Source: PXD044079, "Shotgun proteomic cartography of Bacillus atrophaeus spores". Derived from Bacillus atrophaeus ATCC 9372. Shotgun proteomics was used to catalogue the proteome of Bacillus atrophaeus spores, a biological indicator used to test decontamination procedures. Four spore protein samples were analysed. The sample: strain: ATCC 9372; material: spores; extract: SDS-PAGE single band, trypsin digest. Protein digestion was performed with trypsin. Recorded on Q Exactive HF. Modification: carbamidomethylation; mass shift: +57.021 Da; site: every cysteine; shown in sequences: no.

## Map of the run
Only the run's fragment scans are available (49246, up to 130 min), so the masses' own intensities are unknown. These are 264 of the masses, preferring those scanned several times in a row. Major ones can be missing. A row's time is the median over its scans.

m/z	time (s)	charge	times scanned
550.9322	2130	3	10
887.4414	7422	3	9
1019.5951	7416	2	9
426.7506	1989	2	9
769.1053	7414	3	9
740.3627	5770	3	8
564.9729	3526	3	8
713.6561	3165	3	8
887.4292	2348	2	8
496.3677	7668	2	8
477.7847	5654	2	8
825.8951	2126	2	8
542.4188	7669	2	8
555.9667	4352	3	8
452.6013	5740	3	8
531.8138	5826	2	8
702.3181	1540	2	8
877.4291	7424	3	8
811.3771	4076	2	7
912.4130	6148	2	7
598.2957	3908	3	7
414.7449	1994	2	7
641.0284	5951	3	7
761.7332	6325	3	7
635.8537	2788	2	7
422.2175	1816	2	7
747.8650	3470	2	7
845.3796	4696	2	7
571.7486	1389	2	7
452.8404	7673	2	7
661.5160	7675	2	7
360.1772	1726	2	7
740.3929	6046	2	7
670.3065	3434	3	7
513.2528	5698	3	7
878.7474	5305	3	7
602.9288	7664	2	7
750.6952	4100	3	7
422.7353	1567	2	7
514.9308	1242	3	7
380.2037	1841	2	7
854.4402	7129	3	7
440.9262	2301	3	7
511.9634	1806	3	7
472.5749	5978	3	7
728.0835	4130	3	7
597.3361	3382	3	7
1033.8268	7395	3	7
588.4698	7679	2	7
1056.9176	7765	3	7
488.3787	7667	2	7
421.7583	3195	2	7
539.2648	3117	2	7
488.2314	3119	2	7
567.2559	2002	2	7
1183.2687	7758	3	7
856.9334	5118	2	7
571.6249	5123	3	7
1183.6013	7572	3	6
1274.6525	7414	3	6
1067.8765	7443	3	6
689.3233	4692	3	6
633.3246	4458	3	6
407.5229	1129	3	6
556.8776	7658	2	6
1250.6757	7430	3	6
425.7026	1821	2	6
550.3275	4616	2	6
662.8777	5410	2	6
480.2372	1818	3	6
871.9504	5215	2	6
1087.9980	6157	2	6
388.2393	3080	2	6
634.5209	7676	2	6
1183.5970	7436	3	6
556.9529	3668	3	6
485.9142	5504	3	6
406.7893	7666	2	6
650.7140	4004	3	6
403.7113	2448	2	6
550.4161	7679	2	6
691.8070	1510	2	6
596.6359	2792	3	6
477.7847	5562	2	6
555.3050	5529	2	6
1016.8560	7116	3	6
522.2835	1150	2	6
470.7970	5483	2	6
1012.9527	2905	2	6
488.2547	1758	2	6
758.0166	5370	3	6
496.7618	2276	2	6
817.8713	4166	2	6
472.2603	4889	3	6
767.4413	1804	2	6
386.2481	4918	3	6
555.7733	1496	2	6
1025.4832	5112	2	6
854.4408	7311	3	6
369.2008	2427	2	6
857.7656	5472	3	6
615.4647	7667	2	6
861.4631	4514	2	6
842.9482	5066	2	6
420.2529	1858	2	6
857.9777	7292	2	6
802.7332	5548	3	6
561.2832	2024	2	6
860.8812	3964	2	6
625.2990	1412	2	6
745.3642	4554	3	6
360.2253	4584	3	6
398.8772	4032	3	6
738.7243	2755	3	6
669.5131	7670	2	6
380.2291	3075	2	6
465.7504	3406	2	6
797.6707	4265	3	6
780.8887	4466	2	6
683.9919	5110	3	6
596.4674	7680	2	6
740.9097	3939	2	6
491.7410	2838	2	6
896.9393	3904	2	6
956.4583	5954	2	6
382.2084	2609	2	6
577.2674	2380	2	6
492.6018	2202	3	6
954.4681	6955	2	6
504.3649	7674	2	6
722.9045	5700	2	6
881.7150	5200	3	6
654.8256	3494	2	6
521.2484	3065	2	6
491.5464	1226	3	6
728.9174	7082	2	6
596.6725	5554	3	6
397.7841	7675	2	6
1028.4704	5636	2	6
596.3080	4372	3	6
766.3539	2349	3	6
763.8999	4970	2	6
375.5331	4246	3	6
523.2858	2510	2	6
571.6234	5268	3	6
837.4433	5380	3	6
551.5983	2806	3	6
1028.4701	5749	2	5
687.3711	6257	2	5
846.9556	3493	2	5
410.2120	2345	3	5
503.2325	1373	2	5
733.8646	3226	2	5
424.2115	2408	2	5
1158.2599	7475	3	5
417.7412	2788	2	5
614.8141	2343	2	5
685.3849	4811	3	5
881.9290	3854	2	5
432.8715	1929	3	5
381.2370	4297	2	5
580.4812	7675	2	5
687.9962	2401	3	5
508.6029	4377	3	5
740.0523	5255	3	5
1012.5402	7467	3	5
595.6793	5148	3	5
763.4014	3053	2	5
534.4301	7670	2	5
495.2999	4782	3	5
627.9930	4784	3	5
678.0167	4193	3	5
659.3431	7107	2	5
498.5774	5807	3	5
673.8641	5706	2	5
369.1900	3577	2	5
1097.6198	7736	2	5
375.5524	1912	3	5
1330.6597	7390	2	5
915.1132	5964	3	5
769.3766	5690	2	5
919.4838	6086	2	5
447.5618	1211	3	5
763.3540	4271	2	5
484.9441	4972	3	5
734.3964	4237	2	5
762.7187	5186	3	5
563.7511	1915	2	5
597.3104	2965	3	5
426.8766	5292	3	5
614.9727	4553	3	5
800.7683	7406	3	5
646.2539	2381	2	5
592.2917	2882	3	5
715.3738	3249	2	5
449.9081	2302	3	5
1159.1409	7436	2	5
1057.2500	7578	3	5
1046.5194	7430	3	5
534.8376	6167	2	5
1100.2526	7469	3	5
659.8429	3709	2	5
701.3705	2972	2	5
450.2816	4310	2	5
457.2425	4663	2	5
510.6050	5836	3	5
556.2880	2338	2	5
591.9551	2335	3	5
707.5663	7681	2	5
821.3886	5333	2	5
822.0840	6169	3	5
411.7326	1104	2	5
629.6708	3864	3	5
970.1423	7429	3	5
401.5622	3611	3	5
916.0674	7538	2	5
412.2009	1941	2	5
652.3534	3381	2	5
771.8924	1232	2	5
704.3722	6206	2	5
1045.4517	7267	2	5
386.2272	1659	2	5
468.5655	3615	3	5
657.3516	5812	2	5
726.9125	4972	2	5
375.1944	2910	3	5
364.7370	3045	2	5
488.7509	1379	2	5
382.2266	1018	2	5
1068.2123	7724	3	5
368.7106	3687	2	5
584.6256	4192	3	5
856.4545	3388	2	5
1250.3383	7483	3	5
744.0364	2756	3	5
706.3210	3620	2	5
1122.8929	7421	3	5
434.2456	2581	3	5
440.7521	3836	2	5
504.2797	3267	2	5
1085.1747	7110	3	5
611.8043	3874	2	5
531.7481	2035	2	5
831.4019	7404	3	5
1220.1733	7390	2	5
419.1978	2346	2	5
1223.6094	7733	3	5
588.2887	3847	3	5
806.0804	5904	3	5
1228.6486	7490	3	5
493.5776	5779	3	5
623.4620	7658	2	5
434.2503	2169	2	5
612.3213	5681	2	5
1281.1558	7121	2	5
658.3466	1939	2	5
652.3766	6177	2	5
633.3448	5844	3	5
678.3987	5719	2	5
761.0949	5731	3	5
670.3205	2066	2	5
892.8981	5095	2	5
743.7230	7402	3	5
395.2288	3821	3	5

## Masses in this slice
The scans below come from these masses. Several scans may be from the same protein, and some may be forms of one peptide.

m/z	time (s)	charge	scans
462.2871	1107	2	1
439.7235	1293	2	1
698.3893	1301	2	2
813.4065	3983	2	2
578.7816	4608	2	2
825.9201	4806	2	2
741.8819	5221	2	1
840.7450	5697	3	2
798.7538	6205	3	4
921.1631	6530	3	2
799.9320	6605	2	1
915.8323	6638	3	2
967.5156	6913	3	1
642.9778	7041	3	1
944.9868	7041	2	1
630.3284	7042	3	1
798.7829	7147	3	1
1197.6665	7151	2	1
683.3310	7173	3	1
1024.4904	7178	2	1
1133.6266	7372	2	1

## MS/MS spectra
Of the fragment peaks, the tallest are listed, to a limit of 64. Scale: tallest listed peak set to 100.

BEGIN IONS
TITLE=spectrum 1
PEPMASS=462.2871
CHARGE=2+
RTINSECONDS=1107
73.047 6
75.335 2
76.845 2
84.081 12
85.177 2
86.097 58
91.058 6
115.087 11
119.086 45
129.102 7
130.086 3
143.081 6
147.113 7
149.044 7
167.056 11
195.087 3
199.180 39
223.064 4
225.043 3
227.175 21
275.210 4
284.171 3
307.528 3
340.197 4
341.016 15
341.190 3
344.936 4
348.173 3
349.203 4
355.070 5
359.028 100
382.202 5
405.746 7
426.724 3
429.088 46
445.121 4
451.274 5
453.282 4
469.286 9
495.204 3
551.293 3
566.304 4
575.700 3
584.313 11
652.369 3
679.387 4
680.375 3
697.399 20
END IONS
Peak annotations: 147.113 (y1 +K); 284.171 (y2 +H); 341.190 (y3 +G); 469.286 (y4 +K); 584.313 (y5 +D); 697.399 (y6 +I); 349.203 (y6++); 405.746 (y7++ +L); 227.175 (b2 +LL); 129.102 (y1-H2O); 130.086 (y1-NH3); 451.274 (y4-H2O); 566.304 (y5-H2O); 679.387 (y6-H2O); 680.375 (y6-NH3); 340.197 (y6-H2O++); 199.180 (a2); 453.282 (prec-H2O++); 84.081 (imm. K-NH3); 86.097 (imm. L/I)
Top candidate: LLIDKGHK, probability 99%

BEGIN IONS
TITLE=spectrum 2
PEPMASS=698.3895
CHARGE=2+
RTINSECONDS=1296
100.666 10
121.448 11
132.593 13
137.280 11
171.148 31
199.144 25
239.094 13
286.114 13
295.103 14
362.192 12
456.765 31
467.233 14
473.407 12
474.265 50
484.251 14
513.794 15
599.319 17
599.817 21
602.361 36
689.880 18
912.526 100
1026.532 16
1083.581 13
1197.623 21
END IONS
Peak annotations: 474.265 (y4); 602.361 (y5 +K); 912.526 (y8 +PNV); 456.765 (y8++); 513.794 (y9++ +N); 1083.581 (y10 +G); 1197.623 (y11 +N); 599.319 (y11++); 199.144 (b2 +VV); 484.251 (b5 +NGN); 171.148 (a2); 689.880 (prec-NH3++); 286.114 (int(NGN)); 599.817 (y11++ isotope)
Top candidate: VVNGNPNVKPTTR, probability 99%

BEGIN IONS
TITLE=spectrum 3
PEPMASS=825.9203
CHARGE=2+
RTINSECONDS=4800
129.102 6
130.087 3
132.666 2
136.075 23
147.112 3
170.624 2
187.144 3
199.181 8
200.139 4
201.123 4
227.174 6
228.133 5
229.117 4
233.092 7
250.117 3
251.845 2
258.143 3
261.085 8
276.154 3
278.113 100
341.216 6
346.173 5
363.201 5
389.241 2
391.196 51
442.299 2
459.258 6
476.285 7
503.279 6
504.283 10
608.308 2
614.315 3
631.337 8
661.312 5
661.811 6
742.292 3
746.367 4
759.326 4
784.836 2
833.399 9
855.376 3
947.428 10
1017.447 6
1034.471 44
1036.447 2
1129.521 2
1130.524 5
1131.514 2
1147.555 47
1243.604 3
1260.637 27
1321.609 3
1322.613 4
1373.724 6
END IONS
Peak annotations: 147.112 (y1 +K); 276.154 (y2 +E); 389.241 (y3 +L); 503.279 (y4 +N); 631.337 (y5 +Q); 746.367 (y6 +D); 833.399 (y7 +S); 1034.471 (y9 +SN); 1147.555 (y10 +L); 1260.637 (y11 +I); 1373.724 (y12 +I); 278.113 (b2 +YN); 391.196 (b3 +I); 504.283 (b4 +I); 129.102 (y1-H2O); 130.087 (y1-NH3); 258.143 (y2-H2O); 614.315 (y5-NH3); 1017.447 (y9-NH3); 1130.524 (y10-NH3); 1243.604 (y11-NH3); 261.085 (b2-NH3); 250.117 (a2); 363.201 (a3); 476.285 (a4); 199.181 (int(II-CO)); 200.139 (int(NI-CO)); 201.123 (int(LS)); 227.174 (int(II)); 228.133 (int(NI)); 341.216 (int(NII)); 136.075 (imm. Y)
Top candidate: YNIILSNSDQNLEK, probability 99%

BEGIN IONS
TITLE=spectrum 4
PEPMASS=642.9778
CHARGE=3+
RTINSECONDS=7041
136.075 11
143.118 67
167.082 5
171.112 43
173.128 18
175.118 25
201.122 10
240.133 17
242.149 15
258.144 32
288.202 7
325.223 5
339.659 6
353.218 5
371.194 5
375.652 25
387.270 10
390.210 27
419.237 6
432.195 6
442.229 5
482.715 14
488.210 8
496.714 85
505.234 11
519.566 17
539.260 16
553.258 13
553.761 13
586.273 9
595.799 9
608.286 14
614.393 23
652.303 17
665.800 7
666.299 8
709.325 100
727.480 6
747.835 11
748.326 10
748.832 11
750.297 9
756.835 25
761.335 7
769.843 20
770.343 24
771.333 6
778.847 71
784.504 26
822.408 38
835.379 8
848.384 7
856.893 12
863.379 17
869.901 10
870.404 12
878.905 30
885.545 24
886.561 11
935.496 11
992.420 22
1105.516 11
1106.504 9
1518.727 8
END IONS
Peak annotations: 175.118 (y1 +R); 390.210 (y3 +NT); 505.234 (y4 +D); 652.303 (y5 +F); 709.325 (y6 +G); 822.408 (y7 +I); 935.496 (y8 +I); 665.800 (y11++ +D(k)LE); 778.847 (y13++ +PE); 835.379 (y14++ +I); 878.905 (y15++ +S); 586.273 (y15+++); 171.112 (b2 +GL); 258.144 (b3 +S); 750.297 (b7); 863.379 (b8 +L); 992.420 (b9 +E); 1105.516 (b10 +I); 488.210 (y4-NH3); 769.843 (y13-H2O++); 770.343 (y13-NH3++); 869.901 (y15-H2O++); 870.404 (y15-NH3++); 240.133 (b3-H2O); 353.218 (b4-H2O); 143.118 (a2); 173.128 (int(LS-CO)); 201.122 (int(LS)); 666.299 (y11++ isotope)
Top candidate: GLSIPEDLEIIGFDNTR with a potassium ion in place of a proton (+37.956 Da); the site is not settled, probability 90%

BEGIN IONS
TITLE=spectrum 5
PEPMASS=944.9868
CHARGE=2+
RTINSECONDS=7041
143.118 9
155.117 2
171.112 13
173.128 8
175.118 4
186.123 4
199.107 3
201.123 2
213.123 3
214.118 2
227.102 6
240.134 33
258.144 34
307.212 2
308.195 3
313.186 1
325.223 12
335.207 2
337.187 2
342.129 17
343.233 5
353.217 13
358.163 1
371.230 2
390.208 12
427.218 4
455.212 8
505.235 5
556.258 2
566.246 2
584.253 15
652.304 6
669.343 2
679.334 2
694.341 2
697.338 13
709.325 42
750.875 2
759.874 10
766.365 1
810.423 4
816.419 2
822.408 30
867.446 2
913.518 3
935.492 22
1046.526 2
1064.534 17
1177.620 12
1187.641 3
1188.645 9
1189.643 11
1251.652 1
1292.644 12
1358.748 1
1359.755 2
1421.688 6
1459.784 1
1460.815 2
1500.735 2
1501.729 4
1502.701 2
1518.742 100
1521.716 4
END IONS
Compared with scan 4, the neutral mass is about 37.95 Da lighter. Recurring here: scan 4's b3, y1, y3, y4, y5, y6, y7 and y8. Shifted by that mass, divided by the ion's charge: scan 4's y13++ to 759.874, y14++ to 816.419.
Peak annotations: 175.118 (y1 +R); 390.208 (y3 +NT); 505.235 (y4 +D); 652.304 (y5 +F); 709.325 (y6 +G); 822.408 (y7 +I); 935.492 (y8 +I); 1064.534 (y9 +E); 1177.620 (y10 +L); 1292.644 (y11 +D); 1421.688 (y12 +E); 1518.742 (y13 +P); 759.874 (y13++); 816.419 (y14++ +I); 171.112 (b2 +GL); 258.144 (b3 +S); 371.230 (b4 +I); 1046.526 (y9-H2O); 1500.735 (y13-H2O); 750.875 (y13-H2O++); 240.134 (b3-H2O); 353.217 (b4-H2O); 694.341 (b7-H2O); 143.118 (a2); 343.233 (a4); 173.128 (int(LS-CO)); 199.107 (int(PE-CO)); 201.123 (int(LS)); 227.102 (int(PE)); 342.129 (int(PED)); 427.218 (int(SIPE)); 455.212 (int(IPED)); 584.253 (int(PEDLE)); 697.338 (int(PEDLEI))
Top candidate: GLSIPEDLEIIGFDNTR, probability 99%

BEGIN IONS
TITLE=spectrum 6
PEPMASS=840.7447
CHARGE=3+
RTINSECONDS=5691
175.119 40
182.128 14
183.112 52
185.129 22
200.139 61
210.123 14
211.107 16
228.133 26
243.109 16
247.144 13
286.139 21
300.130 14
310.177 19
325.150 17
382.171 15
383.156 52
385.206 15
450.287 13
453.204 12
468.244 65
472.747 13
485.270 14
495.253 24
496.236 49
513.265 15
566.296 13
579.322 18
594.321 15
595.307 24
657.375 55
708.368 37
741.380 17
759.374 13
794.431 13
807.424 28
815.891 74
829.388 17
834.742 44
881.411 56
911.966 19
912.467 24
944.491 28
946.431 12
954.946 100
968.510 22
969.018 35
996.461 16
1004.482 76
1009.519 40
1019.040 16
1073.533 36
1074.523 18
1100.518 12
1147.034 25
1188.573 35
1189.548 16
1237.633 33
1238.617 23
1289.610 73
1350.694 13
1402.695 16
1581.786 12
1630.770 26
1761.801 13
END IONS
Peak annotations: 175.119 (y1 +R); 450.287 (y3 +FK); 579.322 (y4 +E); 708.368 (y5 +E); 807.424 (y6 +V); 944.491 (y7 +H); 472.747 (y7++); 1073.533 (y8 +E); 1188.573 (y9 +D); 1289.610 (y10 +T); 1402.695 (y11 +I); 1630.770 (y14 +GGN); 815.891 (y14++); 1761.801 (y15 +M); 881.411 (y15++); 954.946 (y16++ +F); 1147.034 (y20++); 228.133 (b2 +QV); 513.265 (b5 +DGI); 1004.482 (b10); 946.431 (y16-NH3++); 210.123 (b2-H2O); 211.107 (b2-NH3); 325.150 (b3-H2O); 382.171 (b4-H2O); 383.156 (b4-NH3); 495.253 (b5-H2O); 496.236 (b5-NH3); 594.321 (b6-H2O); 595.307 (b6-NH3); 741.380 (b7-H2O); 1100.518 (b11-H2O); 200.139 (a2); 485.270 (a5); 834.742 (prec-H2O+++); 247.144 (int(VF)); 286.139 (int(DGI)); 385.206 (int(VDGI))
Top candidate: QVDGIVFMGGNITDEHVEEFKR, probability 99%

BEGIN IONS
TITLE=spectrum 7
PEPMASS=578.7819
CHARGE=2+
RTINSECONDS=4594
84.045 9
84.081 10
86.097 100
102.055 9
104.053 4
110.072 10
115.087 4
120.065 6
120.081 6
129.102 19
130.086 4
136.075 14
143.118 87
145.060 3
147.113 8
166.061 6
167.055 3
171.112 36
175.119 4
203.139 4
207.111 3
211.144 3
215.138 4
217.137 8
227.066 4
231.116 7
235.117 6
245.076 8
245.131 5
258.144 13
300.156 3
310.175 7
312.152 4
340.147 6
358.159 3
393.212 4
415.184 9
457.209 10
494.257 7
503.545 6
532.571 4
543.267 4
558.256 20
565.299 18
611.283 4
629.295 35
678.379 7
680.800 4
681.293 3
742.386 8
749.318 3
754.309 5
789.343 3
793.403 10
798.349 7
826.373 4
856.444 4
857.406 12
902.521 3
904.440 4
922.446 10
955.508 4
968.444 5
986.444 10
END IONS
Peak annotations: 147.113 (y1 +K); 310.175 (y2 +Y); 457.209 (y3 +M(ox)); 558.256 (y4 +T); 629.295 (y5 +A); 742.386 (y6 +I); 857.406 (y7 +D); 986.444 (y8 +E); 171.112 (b2 +GI); 300.156 (b3 +E); 415.184 (b4 +D); 129.102 (y1-H2O); 130.086 (y1-NH3); 393.212 (y3-CH4SO); 494.257 (y4-CH4SO); 565.299 (y5-CH4SO); 611.283 (y5-H2O); 678.379 (y6-CH4SO); 793.403 (y7-CH4SO); 922.446 (y8-CH4SO); 968.444 (y8-H2O); 143.118 (a2); 227.066 (int(ED-H2O)); 245.076 (int(ED)); 340.147 (int(IED-H2O)); 358.159 (int(IED)); 84.045 (imm. E-H2O); 84.081 (imm. K-NH3); 86.097 (imm. L/I); 102.055 (imm. E); 104.053 (imm. M); 136.075 (imm. Y)
Top candidate: GIEDIATM(ox)YK, probability 99%

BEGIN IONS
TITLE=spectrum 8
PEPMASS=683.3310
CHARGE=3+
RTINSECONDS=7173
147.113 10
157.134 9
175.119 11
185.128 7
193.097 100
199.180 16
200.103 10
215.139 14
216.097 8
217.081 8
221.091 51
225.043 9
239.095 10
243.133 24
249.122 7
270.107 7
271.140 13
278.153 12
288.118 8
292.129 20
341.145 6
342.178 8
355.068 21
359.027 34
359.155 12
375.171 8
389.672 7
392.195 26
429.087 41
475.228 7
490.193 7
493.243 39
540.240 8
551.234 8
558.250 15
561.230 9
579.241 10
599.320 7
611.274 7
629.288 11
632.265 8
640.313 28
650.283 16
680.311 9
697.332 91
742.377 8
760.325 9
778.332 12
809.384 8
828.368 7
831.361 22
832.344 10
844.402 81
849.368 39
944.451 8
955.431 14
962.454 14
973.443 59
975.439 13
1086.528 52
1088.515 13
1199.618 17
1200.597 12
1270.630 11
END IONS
Peak annotations: 147.113 (y1 +K); 278.153 (y2 +M); 392.195 (y3 +N); 493.243 (y4 +T); 640.313 (y5 +F); 697.332 (y6 +G); 844.402 (y7 +F); 973.443 (y8 +E); 1086.528 (y9 +L); 1199.618 (y10 +I); 221.091 (b2 +GY); 292.129 (b3 +A); 579.241 (b6 +SEA); 650.283 (b7 +A); 778.332 (b8 +Q); 849.368 (b9 +A); 962.454 (b10 +I); 375.171 (y3-NH3); 475.228 (y4-H2O); 680.311 (y6-NH3); 955.431 (y8-H2O); 490.193 (b5-H2O); 561.230 (b6-H2O); 632.265 (b7-H2O); 760.325 (b8-H2O); 831.361 (b9-H2O); 832.344 (b9-NH3); 944.451 (b10-H2O); 193.097 (a2); 157.134 (int(AI-CO)); 185.128 (int(AI)); 200.103 (int(AQ)); 215.139 (int(LE-CO)); 216.097 (int(TN)); 217.081 (int(SE)); 243.133 (int(LE)); 249.122 (int(FT)); 270.107 (int(ASE-H2O)); 271.140 (int(AAQ)); 288.118 (int(ASE)); 342.178 (int(AAQA)); 359.155 (int(ASEA))
Top candidate: GYASEAAQAILEFGFTNMK, probability 99%

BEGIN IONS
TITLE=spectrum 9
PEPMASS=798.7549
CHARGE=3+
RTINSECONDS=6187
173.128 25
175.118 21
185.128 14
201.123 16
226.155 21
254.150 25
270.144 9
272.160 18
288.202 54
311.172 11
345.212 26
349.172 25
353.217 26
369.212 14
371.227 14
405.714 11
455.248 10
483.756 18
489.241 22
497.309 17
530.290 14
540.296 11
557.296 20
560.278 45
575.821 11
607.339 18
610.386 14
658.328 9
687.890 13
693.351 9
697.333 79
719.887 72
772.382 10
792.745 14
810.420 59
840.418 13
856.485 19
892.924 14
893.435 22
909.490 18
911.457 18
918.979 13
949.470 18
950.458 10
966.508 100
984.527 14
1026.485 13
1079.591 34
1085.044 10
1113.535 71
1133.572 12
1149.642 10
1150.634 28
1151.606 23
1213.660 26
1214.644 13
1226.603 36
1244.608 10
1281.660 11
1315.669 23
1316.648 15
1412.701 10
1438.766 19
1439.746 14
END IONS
Peak annotations: 175.118 (y1 +R); 489.241 (y4 +AQD); 560.278 (y5 +A); 697.333 (y6 +H); 349.172 (y6++); 810.420 (y7 +I); 405.714 (y7++); 909.490 (y8 +V); 455.248 (y8++); 966.508 (y9 +G); 483.756 (y9++); 1079.591 (y10 +L); 540.296 (y10++); 1150.634 (y11 +A); 575.821 (y11++); 1281.660 (y12 +M); 892.924 (y17++); 949.470 (y18++ +L); 1085.044 (y21++ +TAV); 1133.572 (y22++ +P); 226.155 (b2 +KP); 497.309 (b5 +TAV); 610.386 (b6 +L); 984.527 (b10); 557.296 (b11++ +E); 1244.608 (b12 +M); 1315.669 (b13 +A); 658.328 (b13++); 840.418 (y16-H2O++); 1226.603 (b12-H2O); 792.745 (prec-H2O+++); 173.128 (int(LS-CO)); 185.128 (int(AL)); 201.123 (int(LS)); 254.150 (int(TAV-H2O)); 270.144 (int(PTA)); 272.160 (int(TAV)); 369.212 (int(PTAV)); 371.227 (int(AVLS))
Top candidate: KPTAVLSATDEMALGVIHAAQDR, probability 99%

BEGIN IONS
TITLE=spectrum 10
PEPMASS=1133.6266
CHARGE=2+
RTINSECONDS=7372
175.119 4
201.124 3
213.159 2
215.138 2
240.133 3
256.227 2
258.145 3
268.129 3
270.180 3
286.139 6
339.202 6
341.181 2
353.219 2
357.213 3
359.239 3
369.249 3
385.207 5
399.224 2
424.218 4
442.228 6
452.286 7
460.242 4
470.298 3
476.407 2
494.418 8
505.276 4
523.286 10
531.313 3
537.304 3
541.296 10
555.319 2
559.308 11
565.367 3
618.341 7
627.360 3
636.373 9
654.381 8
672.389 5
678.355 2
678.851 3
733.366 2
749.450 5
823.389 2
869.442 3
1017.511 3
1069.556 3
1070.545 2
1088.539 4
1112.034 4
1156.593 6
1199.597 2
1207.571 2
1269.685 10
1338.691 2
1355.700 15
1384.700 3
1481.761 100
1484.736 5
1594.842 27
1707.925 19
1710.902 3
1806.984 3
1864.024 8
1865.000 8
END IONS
Peak annotations: 175.119 (y1 +R); 359.239 (y3 +LA); 869.442 (y7); 1069.556 (y9 +SI); 1156.593 (y10 +S); 1269.685 (y11 +I); 1384.700 (y12 +D); 1481.761 (y13 +P); 1594.842 (y14 +I); 1806.984 (y16 +VI); 1864.024 (y17 +G); 460.242 (b5); 559.308 (b6 +V); 672.389 (b7 +I); 1707.925 (b16); 286.139 (b3-H2O); 385.207 (b4-H2O); 442.228 (b5-H2O); 541.296 (b6-H2O); 654.381 (b7-H2O); 531.313 (a6); 201.124 (int(TV)); 213.159 (int(VI)); 240.133 (int(TVG-H2O)); 258.145 (int(TVG)); 270.180 (int(GVI)); 357.213 (int(TVGV)); 369.249 (int(VGVI)); 424.218 (int(IFY))
Top candidate: TTTVGVIIPDISSIFYAELAR, probability 90%

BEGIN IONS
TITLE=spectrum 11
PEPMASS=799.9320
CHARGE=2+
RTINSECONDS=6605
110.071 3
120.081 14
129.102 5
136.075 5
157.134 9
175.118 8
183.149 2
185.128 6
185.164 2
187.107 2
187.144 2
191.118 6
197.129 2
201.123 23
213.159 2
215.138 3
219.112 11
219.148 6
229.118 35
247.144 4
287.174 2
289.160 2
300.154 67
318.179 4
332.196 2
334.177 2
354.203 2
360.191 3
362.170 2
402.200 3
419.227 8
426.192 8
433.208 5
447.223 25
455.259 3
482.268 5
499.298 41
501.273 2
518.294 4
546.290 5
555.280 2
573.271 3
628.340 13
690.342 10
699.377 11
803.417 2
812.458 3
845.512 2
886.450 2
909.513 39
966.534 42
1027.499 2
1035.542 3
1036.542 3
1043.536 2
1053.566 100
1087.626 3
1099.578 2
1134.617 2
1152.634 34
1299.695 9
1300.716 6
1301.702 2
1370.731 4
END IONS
Peak annotations: 175.118 (y1 +R); 289.160 (y2 +N); 499.298 (y4 +PI); 628.340 (y5 +E); 699.377 (y6 +A); 812.458 (y7 +L); 909.513 (y8 +P); 455.259 (y8++); 966.534 (y9 +G); 1053.566 (y10 +S); 1152.634 (y11 +V); 1299.695 (y12 +F); 1370.731 (y13 +A); 229.118 (b2 +DI); 300.154 (b3 +A); 447.223 (b4 +F); 546.290 (b5 +V); 690.342 (b7 +SG); 482.268 (y4-NH3); 1036.542 (y10-NH3); 1134.617 (y11-H2O); 201.123 (a2); 419.227 (a4); 518.294 (a5); 157.134 (int(IA-CO)); 185.128 (int(IA)); 187.107 (int(VS)); 191.118 (int(AF-CO)); 219.112 (int(AF)); 219.148 (int(FV-CO)); 247.144 (int(FV)); 318.179 (int(AFV)); 332.196 (int(IAF)); 334.177 (int(FVS)); 120.081 (imm. F)
Top candidate: DIAFVSGPLAEPINR, probability 99%

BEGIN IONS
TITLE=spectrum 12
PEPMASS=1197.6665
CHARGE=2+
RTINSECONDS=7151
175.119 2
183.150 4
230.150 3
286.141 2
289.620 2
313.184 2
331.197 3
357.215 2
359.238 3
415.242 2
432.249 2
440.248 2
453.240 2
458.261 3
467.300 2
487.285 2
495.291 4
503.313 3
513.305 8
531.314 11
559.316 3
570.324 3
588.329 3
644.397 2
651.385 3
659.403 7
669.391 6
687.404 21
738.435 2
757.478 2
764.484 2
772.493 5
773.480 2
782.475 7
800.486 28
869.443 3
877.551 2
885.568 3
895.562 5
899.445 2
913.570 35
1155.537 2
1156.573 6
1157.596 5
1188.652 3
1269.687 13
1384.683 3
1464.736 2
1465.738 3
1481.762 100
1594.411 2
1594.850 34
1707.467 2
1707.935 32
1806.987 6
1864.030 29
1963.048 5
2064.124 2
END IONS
Relative to scan 10, this peptide measures about 128.08 Da heavier. Recurring here: scan 10's y3, y7, y11, y12, y13, y14, y16 and y17. Moved by the same mass: that scan's b5 to 588.329 (b6 here), b6 to 687.404 (b7 here), b7 to 800.486 (b8 here).
Peak annotations: 175.119 (y1 +R); 359.238 (y3 +LA); 559.316 (y5 +AE); 869.443 (y7 +FY); 1269.687 (y11); 1384.683 (y12 +D); 1481.762 (y13 +P); 1594.850 (y14 +I); 1707.935 (y15 +I); 1806.987 (y16 +V); 1864.030 (y17 +G); 2064.124 (y19 +TV); 230.150 (b2 +KT); 331.197 (b3 +T); 432.249 (b4 +T); 531.314 (b5 +V); 588.329 (b6 +G); 687.404 (b7 +V); 800.486 (b8 +I); 913.570 (b9 +I); 1464.736 (y13-NH3); 313.184 (b3-H2O); 513.305 (b5-H2O); 570.324 (b6-H2O); 669.391 (b7-H2O); 782.475 (b8-H2O); 895.562 (b9-H2O); 659.403 (a7); 772.493 (a8); 1188.652 (prec-H2O++); 357.215 (int(TVGV)); 1465.738 (y13-NH3 isotope)
Top candidate: KTTTVGVIIPDISSIFYAELAR, probability 99%

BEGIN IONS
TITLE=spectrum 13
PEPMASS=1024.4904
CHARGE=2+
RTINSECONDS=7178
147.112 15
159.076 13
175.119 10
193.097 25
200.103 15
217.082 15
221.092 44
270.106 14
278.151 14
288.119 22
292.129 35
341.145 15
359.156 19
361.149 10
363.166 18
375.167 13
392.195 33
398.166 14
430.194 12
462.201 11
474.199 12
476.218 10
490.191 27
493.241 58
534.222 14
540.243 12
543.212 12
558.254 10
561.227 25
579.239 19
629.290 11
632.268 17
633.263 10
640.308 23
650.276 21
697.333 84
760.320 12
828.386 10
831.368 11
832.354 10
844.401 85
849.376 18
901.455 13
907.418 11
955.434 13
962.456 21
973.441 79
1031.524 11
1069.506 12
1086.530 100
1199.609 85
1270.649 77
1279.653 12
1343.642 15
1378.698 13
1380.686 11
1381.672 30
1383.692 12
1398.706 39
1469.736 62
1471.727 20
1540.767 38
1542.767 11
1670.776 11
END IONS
The same neutral mass as scan 8, in a different charge state and at about the same time. The peaks in common include scan 8's y3, y4, y5, y6, y7, y8, y9 and y10.
Peak annotations: 147.112 (y1 +K); 278.151 (y2 +M); 392.195 (y3 +N); 493.241 (y4 +T); 640.308 (y5 +F); 697.333 (y6 +G); 844.401 (y7 +F); 973.441 (y8 +E); 1086.530 (y9 +L); 1199.609 (y10 +I); 1270.649 (y11 +A); 1398.706 (y12 +Q); 1469.736 (y13 +A); 1540.767 (y14 +A); 221.092 (b2 +GY); 292.129 (b3 +A); 579.239 (b6 +SEA); 650.276 (b7 +A); 849.376 (b9 +QA); 962.456 (b10 +I); 375.167 (y3-NH3); 476.218 (y4-NH3); 955.434 (y8-H2O); 1069.506 (y9-NH3); 1380.686 (y12-H2O); 1381.672 (y12-NH3); 361.149 (b4-H2O); 490.191 (b5-H2O); 561.227 (b6-H2O); 632.268 (b7-H2O); 760.320 (b8-H2O); 831.368 (b9-H2O); 832.354 (b9-NH3); 193.097 (a2); 159.076 (int(AS)); 200.103 (int(AQ)); 217.082 (int(SE)); 270.106 (int(ASE-H2O)); 288.119 (int(ASE)); 359.156 (int(ASEA)); 363.166 (int(FTN))
Top candidate: GYASEAAQAILEFGFTNMK, probability 99%

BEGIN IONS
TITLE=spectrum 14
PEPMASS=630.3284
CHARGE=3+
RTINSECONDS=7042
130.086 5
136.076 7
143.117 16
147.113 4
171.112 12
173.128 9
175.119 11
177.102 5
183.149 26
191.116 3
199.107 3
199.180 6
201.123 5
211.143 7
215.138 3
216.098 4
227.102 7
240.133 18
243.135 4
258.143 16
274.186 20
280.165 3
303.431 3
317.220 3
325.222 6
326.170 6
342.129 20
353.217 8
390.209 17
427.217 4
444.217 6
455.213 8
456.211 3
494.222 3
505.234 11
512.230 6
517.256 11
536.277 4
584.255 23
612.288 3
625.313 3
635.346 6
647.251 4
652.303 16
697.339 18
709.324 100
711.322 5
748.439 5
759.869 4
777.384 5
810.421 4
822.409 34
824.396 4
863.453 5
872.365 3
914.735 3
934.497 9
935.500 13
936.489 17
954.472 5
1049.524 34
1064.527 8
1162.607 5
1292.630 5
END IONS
The same neutral mass as scan 5, in a different charge state and at about the same time. The peaks in common include scan 5's y4, y5, y6, y7, y8, y9, y11 and y13++.
Peak annotations: 175.119 (y1 +R); 390.209 (y3 +NT); 505.234 (y4 +D); 652.303 (y5 +F); 709.324 (y6 +G); 822.409 (y7 +I); 935.500 (y8 +I); 1064.527 (y9 +E); 1292.630 (y11 +DL); 759.869 (y13++ +PE); 171.112 (b2 +GL); 258.143 (b3 +S); 954.472 (b9); 240.133 (b3-H2O); 353.217 (b4-H2O); 143.117 (a2); 173.128 (int(LS-CO)); 183.149 (int(IP-CO)); 199.107 (int(PE-CO)); 201.123 (int(LS)); 211.143 (int(IP)); 215.138 (int(LE-CO)); 216.098 (int(NT)); 227.102 (int(PE)); 243.135 (int(LE)); 342.129 (int(PED)); 427.217 (int(SIPE)); 455.213 (int(IPED)); 584.255 (int(PEDLE)); 697.339 (int(PEDLEI))
Top candidate: GLSIPEDLEIIGFDNTR, probability 99%

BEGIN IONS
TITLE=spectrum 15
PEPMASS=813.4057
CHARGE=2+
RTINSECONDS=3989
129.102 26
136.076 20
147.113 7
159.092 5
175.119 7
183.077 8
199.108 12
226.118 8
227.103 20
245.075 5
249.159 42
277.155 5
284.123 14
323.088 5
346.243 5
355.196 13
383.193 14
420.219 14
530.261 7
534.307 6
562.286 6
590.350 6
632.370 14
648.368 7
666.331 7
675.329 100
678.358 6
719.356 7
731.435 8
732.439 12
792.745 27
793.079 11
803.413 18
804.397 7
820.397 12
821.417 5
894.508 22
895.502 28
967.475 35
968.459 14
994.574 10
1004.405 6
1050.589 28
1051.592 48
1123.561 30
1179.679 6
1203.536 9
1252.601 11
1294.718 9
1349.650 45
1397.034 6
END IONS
Peak annotations: 147.113 (y1 +K); 346.243 (y3 +AK); 719.356 (y6 +EED); 820.397 (y7 +T); 967.475 (y8 +F); 1123.561 (y10 +GV); 562.286 (y10++); 1252.601 (y11 +E); 1349.650 (y12 +P); 675.329 (y12++); 277.155 (b2 +YI); 129.102 (y1-H2O); 666.331 (y12-H2O++); 249.159 (a2); 804.397 (prec-H2O++); 199.108 (int(PE-CO)); 227.103 (int(PE)); 245.075 (int(ED)); 284.123 (int(PEG)); 383.193 (int(PEGV)); 530.261 (int(PEGVF)); 136.076 (imm. Y)
Top candidate: YIPEGVFTEEDAKK, probability 99%
Probable co-eluting peptide: EAEDKGVYVVISTGR (2+), giving 175.119 (y1); 420.219 (y4); 632.370 (y6); 731.435 (y7); 894.508 (y8); 1050.589 (y10)

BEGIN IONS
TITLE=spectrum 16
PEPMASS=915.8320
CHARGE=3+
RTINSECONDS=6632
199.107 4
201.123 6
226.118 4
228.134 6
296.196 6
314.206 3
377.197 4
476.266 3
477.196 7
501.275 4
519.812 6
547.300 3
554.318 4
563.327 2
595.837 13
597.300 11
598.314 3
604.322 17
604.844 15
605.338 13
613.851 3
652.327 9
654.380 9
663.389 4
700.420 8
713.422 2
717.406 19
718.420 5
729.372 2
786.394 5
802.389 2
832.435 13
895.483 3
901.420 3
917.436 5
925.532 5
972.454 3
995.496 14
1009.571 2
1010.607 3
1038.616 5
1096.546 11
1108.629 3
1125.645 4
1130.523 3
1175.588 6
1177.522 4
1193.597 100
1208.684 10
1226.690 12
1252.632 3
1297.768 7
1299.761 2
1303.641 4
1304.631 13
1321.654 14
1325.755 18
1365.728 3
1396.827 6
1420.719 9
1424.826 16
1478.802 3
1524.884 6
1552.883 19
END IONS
Peak annotations: 377.197 (y3 +AMR); 476.266 (y4 +V); 547.300 (y5 +A); 604.322 (y6 +G); 717.406 (y7 +I); 832.435 (y8 +D); 995.496 (y9 +Y); 1096.546 (y10 +T); 1193.597 (y11 +P); 597.300 (y11++); 1321.654 (y12 +Q); 1420.719 (y13 +V); 201.123 (b2 +LS); 314.206 (b3 +L); 700.420 (b6 +MVR); 925.532 (b8 +PQ); 1038.616 (b9 +L); 519.812 (b9++); 1125.645 (b10 +S); 563.327 (b10++); 1226.690 (b11 +T); 613.851 (b11++); 1325.755 (b12 +V); 663.389 (b12++); 1424.826 (b13 +V); 1552.883 (b14 +Q); 1175.588 (y11-H2O); 1303.641 (y12-H2O); 1304.631 (y12-NH3); 652.327 (y12-H2O++); 296.196 (b3-H2O); 1108.629 (b10-NH3); 554.318 (b10-H2O++); 1208.684 (b11-H2O); 604.844 (b11-H2O++); 605.338 (b11-NH3++); 654.380 (b12-H2O++); 1297.768 (a12); 1396.827 (a13); 1524.884 (a14); 199.107 (int(PT)); 226.118 (int(PQ)); 228.134 (int(VQ)); 477.196 (int(PTYD))
Top candidate: LSLMVRPQLSTVVQPTYDIGAVAMR, probability 99%

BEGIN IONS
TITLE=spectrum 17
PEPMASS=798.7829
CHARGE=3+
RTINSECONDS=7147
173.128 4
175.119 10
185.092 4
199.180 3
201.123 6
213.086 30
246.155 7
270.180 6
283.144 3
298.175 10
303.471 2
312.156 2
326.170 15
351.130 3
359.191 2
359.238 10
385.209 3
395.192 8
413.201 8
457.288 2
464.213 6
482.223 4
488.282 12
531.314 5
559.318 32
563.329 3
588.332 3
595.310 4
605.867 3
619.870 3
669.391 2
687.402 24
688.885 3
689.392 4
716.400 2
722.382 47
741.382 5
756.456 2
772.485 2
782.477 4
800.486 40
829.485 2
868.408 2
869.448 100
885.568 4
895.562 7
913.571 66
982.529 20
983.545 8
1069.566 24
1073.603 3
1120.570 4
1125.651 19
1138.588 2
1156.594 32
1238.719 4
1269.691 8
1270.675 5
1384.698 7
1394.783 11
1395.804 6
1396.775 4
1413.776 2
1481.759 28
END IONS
The same neutral mass as scan 12, in a different charge state and at about the same time. Shared peaks include that scan's b9, y1, y3, y5, y7, y11, y12 and y13.
Peak annotations: 175.119 (y1 +R); 246.155 (y2 +A); 359.238 (y3 +L); 488.282 (y4 +E); 559.318 (y5 +A); 722.382 (y6 +Y); 869.448 (y7 +F); 982.529 (y8 +I); 1069.566 (y9 +S); 1156.594 (y10 +S); 1269.691 (y11 +I); 1384.698 (y12 +D); 1481.759 (y13 +P); 741.382 (y13++); 531.314 (b5); 588.332 (b6 +G); 687.402 (b7 +V); 800.486 (b8 +I); 913.571 (b9 +I); 457.288 (b9++); 1125.651 (b11 +PD); 563.329 (b11++); 1238.719 (b12 +I); 619.870 (b12++); 1138.588 (y10-H2O); 669.391 (b7-H2O); 782.477 (b8-H2O); 895.562 (b9-H2O); 1394.783 (b14-H2O); 885.568 (a9); 173.128 (int(TV-CO)); 185.092 (int(PD-CO)); 201.123 (int(TV)); 213.086 (int(PD)); 270.180 (int(GVI)); 326.170 (int(IPD)); 359.191 (int(TTVG)); 385.209 (int(AELA)); 413.201 (int(PDIS))
Top candidate: KTTTVGVIIPDISSIFYAELAR, probability 99%

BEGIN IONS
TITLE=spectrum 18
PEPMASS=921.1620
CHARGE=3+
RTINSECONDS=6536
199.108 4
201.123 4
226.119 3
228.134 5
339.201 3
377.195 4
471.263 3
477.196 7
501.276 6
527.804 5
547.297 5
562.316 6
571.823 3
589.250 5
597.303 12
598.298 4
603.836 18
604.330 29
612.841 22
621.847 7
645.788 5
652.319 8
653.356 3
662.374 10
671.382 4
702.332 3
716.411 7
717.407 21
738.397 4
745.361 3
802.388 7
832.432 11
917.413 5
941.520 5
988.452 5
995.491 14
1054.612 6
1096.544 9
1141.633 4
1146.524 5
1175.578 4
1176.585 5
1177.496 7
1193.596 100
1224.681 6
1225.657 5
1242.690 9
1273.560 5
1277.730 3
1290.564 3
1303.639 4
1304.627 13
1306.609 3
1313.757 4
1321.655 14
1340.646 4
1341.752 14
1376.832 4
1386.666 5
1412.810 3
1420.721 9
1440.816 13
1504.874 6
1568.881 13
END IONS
Against scan 16, the neutral mass is about 15.99 Da heavier. The peaks in common include scan 16's y7, y8, y9, y10, y11, y11++, y12 and y13. Moved by the same mass, divided by the ion's charge: scan 16's b6 to 716.411, b8 to 941.520, b9 to 1054.612, b9++ to 527.804, b10 to 1141.633.
Peak annotations: 377.195 (y3 +AMR); 547.297 (y5 +AV); 604.330 (y6 +G); 717.407 (y7 +I); 832.432 (y8 +D); 995.491 (y9 +Y); 1096.544 (y10 +T); 1193.596 (y11 +P); 597.303 (y11++); 1321.655 (y12 +Q); 1420.721 (y13 +V); 201.123 (b2 +LS); 716.411 (b6); 941.520 (b8 +PQ); 471.263 (b8++); 1054.612 (b9 +L); 527.804 (b9++); 1141.633 (b10 +S); 1242.690 (b11 +T); 621.847 (b11++); 1341.752 (b12 +V); 671.382 (b12++); 1440.816 (b13 +V); 1568.881 (b14 +Q); 1175.578 (y11-H2O); 1303.639 (y12-H2O); 1304.627 (y12-NH3); 652.319 (y12-H2O++); 562.316 (b10-H2O++); 1224.681 (b11-H2O); 1225.657 (b11-NH3); 612.841 (b11-H2O++); 662.374 (b12-H2O++); 1376.832 (b13-CH4SO); 1504.874 (b14-CH4SO); 1313.757 (a12); 199.108 (int(PT)); 226.119 (int(PQ)); 228.134 (int(VQ)); 339.201 (int(PQL)); 477.196 (int(PTYD)); 1176.585 (y11-H2O isotope)
Top candidate: LSLM(ox)VRPQLSTVVQPTYDIGAVAMR, probability 99%

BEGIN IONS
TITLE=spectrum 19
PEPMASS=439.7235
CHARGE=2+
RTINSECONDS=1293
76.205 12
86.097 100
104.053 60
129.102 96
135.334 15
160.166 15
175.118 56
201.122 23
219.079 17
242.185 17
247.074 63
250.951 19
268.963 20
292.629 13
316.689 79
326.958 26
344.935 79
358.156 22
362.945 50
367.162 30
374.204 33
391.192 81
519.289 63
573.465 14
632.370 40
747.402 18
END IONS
Peak annotations: 175.118 (y1 +R); 391.192 (y3 +TD); 519.289 (y4 +K); 632.370 (y5 +I); 316.689 (y5++); 747.402 (y6 +D); 374.204 (y6++); 247.074 (b2 +MD); 219.079 (a2); 242.185 (int(IK)); 86.097 (imm. L/I); 104.053 (imm. M)
Top candidate: MDIKTDR, probability 99%

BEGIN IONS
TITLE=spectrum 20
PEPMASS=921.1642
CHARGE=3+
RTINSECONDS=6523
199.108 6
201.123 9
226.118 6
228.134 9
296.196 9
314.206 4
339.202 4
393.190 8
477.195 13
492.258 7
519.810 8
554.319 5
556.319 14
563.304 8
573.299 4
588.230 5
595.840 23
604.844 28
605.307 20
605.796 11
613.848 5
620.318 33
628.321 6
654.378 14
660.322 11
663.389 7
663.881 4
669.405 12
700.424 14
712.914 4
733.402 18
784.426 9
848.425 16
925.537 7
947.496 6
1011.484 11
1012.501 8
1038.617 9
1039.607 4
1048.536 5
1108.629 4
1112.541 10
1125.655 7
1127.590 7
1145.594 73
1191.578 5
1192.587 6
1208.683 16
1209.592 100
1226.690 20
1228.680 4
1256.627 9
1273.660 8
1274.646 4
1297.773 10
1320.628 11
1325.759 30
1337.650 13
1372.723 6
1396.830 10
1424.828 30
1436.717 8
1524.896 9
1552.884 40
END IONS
Against scan 16, this peptide measures about 16.00 Da heavier. Recurring here: scan 16's b9++, b10, b11, b11++, b12, b12++, b13 and b14. Shifted by that mass: that scan's y3 to 393.190, y4 to 492.258, y5 to 563.304, y6 to 620.318, y7 to 733.402.
Peak annotations: 393.190 (y3 +AM(ox)R); 492.258 (y4 +V); 563.304 (y5 +A); 620.318 (y6 +G); 733.402 (y7 +I); 848.425 (y8 +D); 1011.484 (y9 +Y); 1112.541 (y10 +T); 1209.592 (y11 +P); 605.307 (y11++); 1337.650 (y12 +Q); 1436.717 (y13 +V); 201.123 (b2 +LS); 314.206 (b3 +L); 700.424 (b6 +MVR); 925.537 (b8 +PQ); 1038.617 (b9 +L); 519.810 (b9++); 1125.655 (b10 +S); 1226.690 (b11 +T); 613.848 (b11++); 1325.759 (b12 +V); 663.389 (b12++); 1424.828 (b13 +V); 712.914 (b13++); 1552.884 (b14 +Q); 556.319 (y6-CH4SO); 669.405 (y7-CH4SO); 784.426 (y8-CH4SO); 947.496 (y9-CH4SO); 1048.536 (y10-CH4SO); 1145.594 (y11-CH4SO); 1191.578 (y11-H2O); 573.299 (y11-CH4SO++); 1273.660 (y12-CH4SO); 1320.628 (y12-NH3); 660.322 (y12-H2O++); 1372.723 (y13-CH4SO); 296.196 (b3-H2O); 1108.629 (b10-NH3); 554.319 (b10-H2O++); 1208.683 (b11-H2O); 604.844 (b11-H2O++); 654.378 (b12-H2O++); 1297.773 (a12); 1396.830 (a13); 1524.896 (a14); 199.108 (int(PT)); 226.118 (int(PQ)); 228.134 (int(VQ)); 339.202 (int(PQL)); 477.195 (int(PTYD)); 1192.587 (y11-H2O isotope)
Top candidate: LSLMVRPQLSTVVQPTYDIGAVAM(ox)R, probability 99%

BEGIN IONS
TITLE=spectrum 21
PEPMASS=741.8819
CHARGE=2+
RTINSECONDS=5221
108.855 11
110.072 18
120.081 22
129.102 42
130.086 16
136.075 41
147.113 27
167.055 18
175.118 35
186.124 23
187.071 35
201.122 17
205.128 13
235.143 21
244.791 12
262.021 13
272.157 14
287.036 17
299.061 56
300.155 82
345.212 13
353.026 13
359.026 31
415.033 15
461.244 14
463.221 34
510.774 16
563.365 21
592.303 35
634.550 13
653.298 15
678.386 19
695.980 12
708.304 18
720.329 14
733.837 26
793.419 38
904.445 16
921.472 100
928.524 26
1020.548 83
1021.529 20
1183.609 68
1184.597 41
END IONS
Peak annotations: 175.118 (y1 +R); 563.365 (y4 +IFK); 678.386 (y5 +D); 793.419 (y6 +D); 921.472 (y7 +Q); 461.244 (y7++); 1020.548 (y8 +V); 510.774 (y8++); 1183.609 (y9 +Y); 592.303 (y9++); 187.071 (b2 +DA); 300.155 (b3 +I); 463.221 (b4 +Y); 904.445 (y7-NH3); 272.157 (a3); 120.081 (imm. F); 136.075 (imm. Y)
Top candidate: DAIYVQDDIFKR, probability 99%

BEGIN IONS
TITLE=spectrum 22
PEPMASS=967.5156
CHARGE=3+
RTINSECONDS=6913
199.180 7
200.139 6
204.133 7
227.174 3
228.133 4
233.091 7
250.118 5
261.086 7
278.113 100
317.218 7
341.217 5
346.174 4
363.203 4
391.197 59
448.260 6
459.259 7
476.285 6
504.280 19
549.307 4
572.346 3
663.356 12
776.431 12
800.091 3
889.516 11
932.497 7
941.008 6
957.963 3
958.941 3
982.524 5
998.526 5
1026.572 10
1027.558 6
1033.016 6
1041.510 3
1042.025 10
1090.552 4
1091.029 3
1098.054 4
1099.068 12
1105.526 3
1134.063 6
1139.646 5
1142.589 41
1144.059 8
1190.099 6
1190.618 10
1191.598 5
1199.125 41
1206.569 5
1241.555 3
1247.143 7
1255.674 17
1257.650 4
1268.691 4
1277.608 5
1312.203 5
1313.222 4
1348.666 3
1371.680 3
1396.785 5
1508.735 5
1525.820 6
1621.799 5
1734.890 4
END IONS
Against scan 3, this peptide measures about 1249.70 Da heavier. Recurring here: that scan's b2, b3 and b4. Shifted by that mass: scan 3's y1 to 1396.785 (y12 here).
Peak annotations: 204.133 (y2 +GK); 317.218 (y3 +L); 448.260 (y4 +M); 549.307 (y5 +T); 663.356 (y6 +N); 776.431 (y7 +L); 889.516 (y8 +L); 1026.572 (y9 +H); 1139.646 (y10 +L); 1268.691 (y11 +E); 1396.785 (y12 +K); 1525.820 (y13 +E); 941.008 (y16++ +QNL); 998.526 (y17++ +D); 1099.068 (y19++ +NS); 1142.589 (y20++ +S); 1199.125 (y21++ +L); 1255.674 (y22++ +I); 1312.203 (y23++ +I); 278.113 (b2 +YN); 391.197 (b3 +I); 504.280 (b4 +I); 932.497 (y16-NH3++); 1090.552 (y19-NH3++); 1134.063 (y20-NH3++); 1190.099 (y21-H2O++); 1190.618 (y21-NH3++); 1247.143 (y22-NH3++); 261.086 (b2-NH3); 250.118 (a2); 363.203 (a3); 476.285 (a4); 199.180 (int(II-CO)); 200.139 (int(NI-CO)); 227.174 (int(II)); 228.133 (int(NI)); 341.217 (int(NII))
Top candidate: YNIILSNSDQNLEKELHLLNTMLGK, probability 99%

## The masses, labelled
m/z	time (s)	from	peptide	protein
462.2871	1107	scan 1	LLIDKGHK	Catabolite control protein A (A0ABM5M003)
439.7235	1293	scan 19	MDIKTDR	YnaD (A0ABM5LTX4)
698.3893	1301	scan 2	VVNGNPNVKPTTR	Catabolite control protein A (A0ABM5M003)
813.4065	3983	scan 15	YIPEGVFTEEDAKK	YnaD (A0ABM5LTX4)
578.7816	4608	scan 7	GIEDIATM(ox)YK	Catabolite control protein A (A0ABM5M003)
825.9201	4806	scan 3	YNIILSNSDQNLEK	Catabolite control protein A (A0ABM5M003)
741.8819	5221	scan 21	DAIYVQDDIFKR	DUF1694 domain-containing protein (A0ABM5M0X6)
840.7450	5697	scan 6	QVDGIVFMGGNITDEHVEEFKR	Catabolite control protein A (A0ABM5M003)
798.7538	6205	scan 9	KPTAVLSATDEMALGVIHAAQDR	Catabolite control protein A (A0ABM5M003)
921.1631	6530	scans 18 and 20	LSLMVRPQLSTVVQPTYDIGAVAM(ox)R	Catabolite control protein A (A0ABM5M003)
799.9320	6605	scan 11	DIAFVSGPLAEPINR	Catabolite control protein A (A0ABM5M003)
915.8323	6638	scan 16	LSLMVRPQLSTVVQPTYDIGAVAMR	Catabolite control protein A (A0ABM5M003)
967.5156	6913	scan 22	YNIILSNSDQNLEKELHLLNTMLGK	Catabolite control protein A (A0ABM5M003)
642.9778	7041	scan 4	GLSIPEDLEIIGFDNTR with a potassium ion in place of a proton (+37.956 Da) (unlocalised)	Catabolite control protein A (A0ABM5M003)
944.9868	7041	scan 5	GLSIPEDLEIIGFDNTR	Catabolite control protein A (A0ABM5M003)
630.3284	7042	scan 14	GLSIPEDLEIIGFDNTR	Catabolite control protein A (A0ABM5M003)
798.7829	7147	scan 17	KTTTVGVIIPDISSIFYAELAR	Catabolite control protein A (A0ABM5M003)
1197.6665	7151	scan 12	KTTTVGVIIPDISSIFYAELAR	Catabolite control protein A (A0ABM5M003)
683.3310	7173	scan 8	GYASEAAQAILEFGFTNMK	YnaD (A0ABM5LTX4)
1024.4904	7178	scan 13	GYASEAAQAILEFGFTNMK	YnaD (A0ABM5LTX4)
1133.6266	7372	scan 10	TTTVGVIIPDISSIFYAELAR	Catabolite control protein A (A0ABM5M003)

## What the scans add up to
- Scans 1, 2, 3, 4, 5, 6, 7, 9, 10, 11, 12, 14, 16, 17, 18, 20 and 22: 12 peptides of Catabolite control protein A (BATR1942_12680, A0ABM5M003). These scans cover residues 23-35, 60-138, 172-194 and 240-304 of its 334 residues.
- Scans 8, 13, 15 and 19: 3 peptides of YnaD (BATR1942_01300, A0ABM5LTX4). These scans cover residues 1-7, 33-46 and 98-116 of its 170 residues.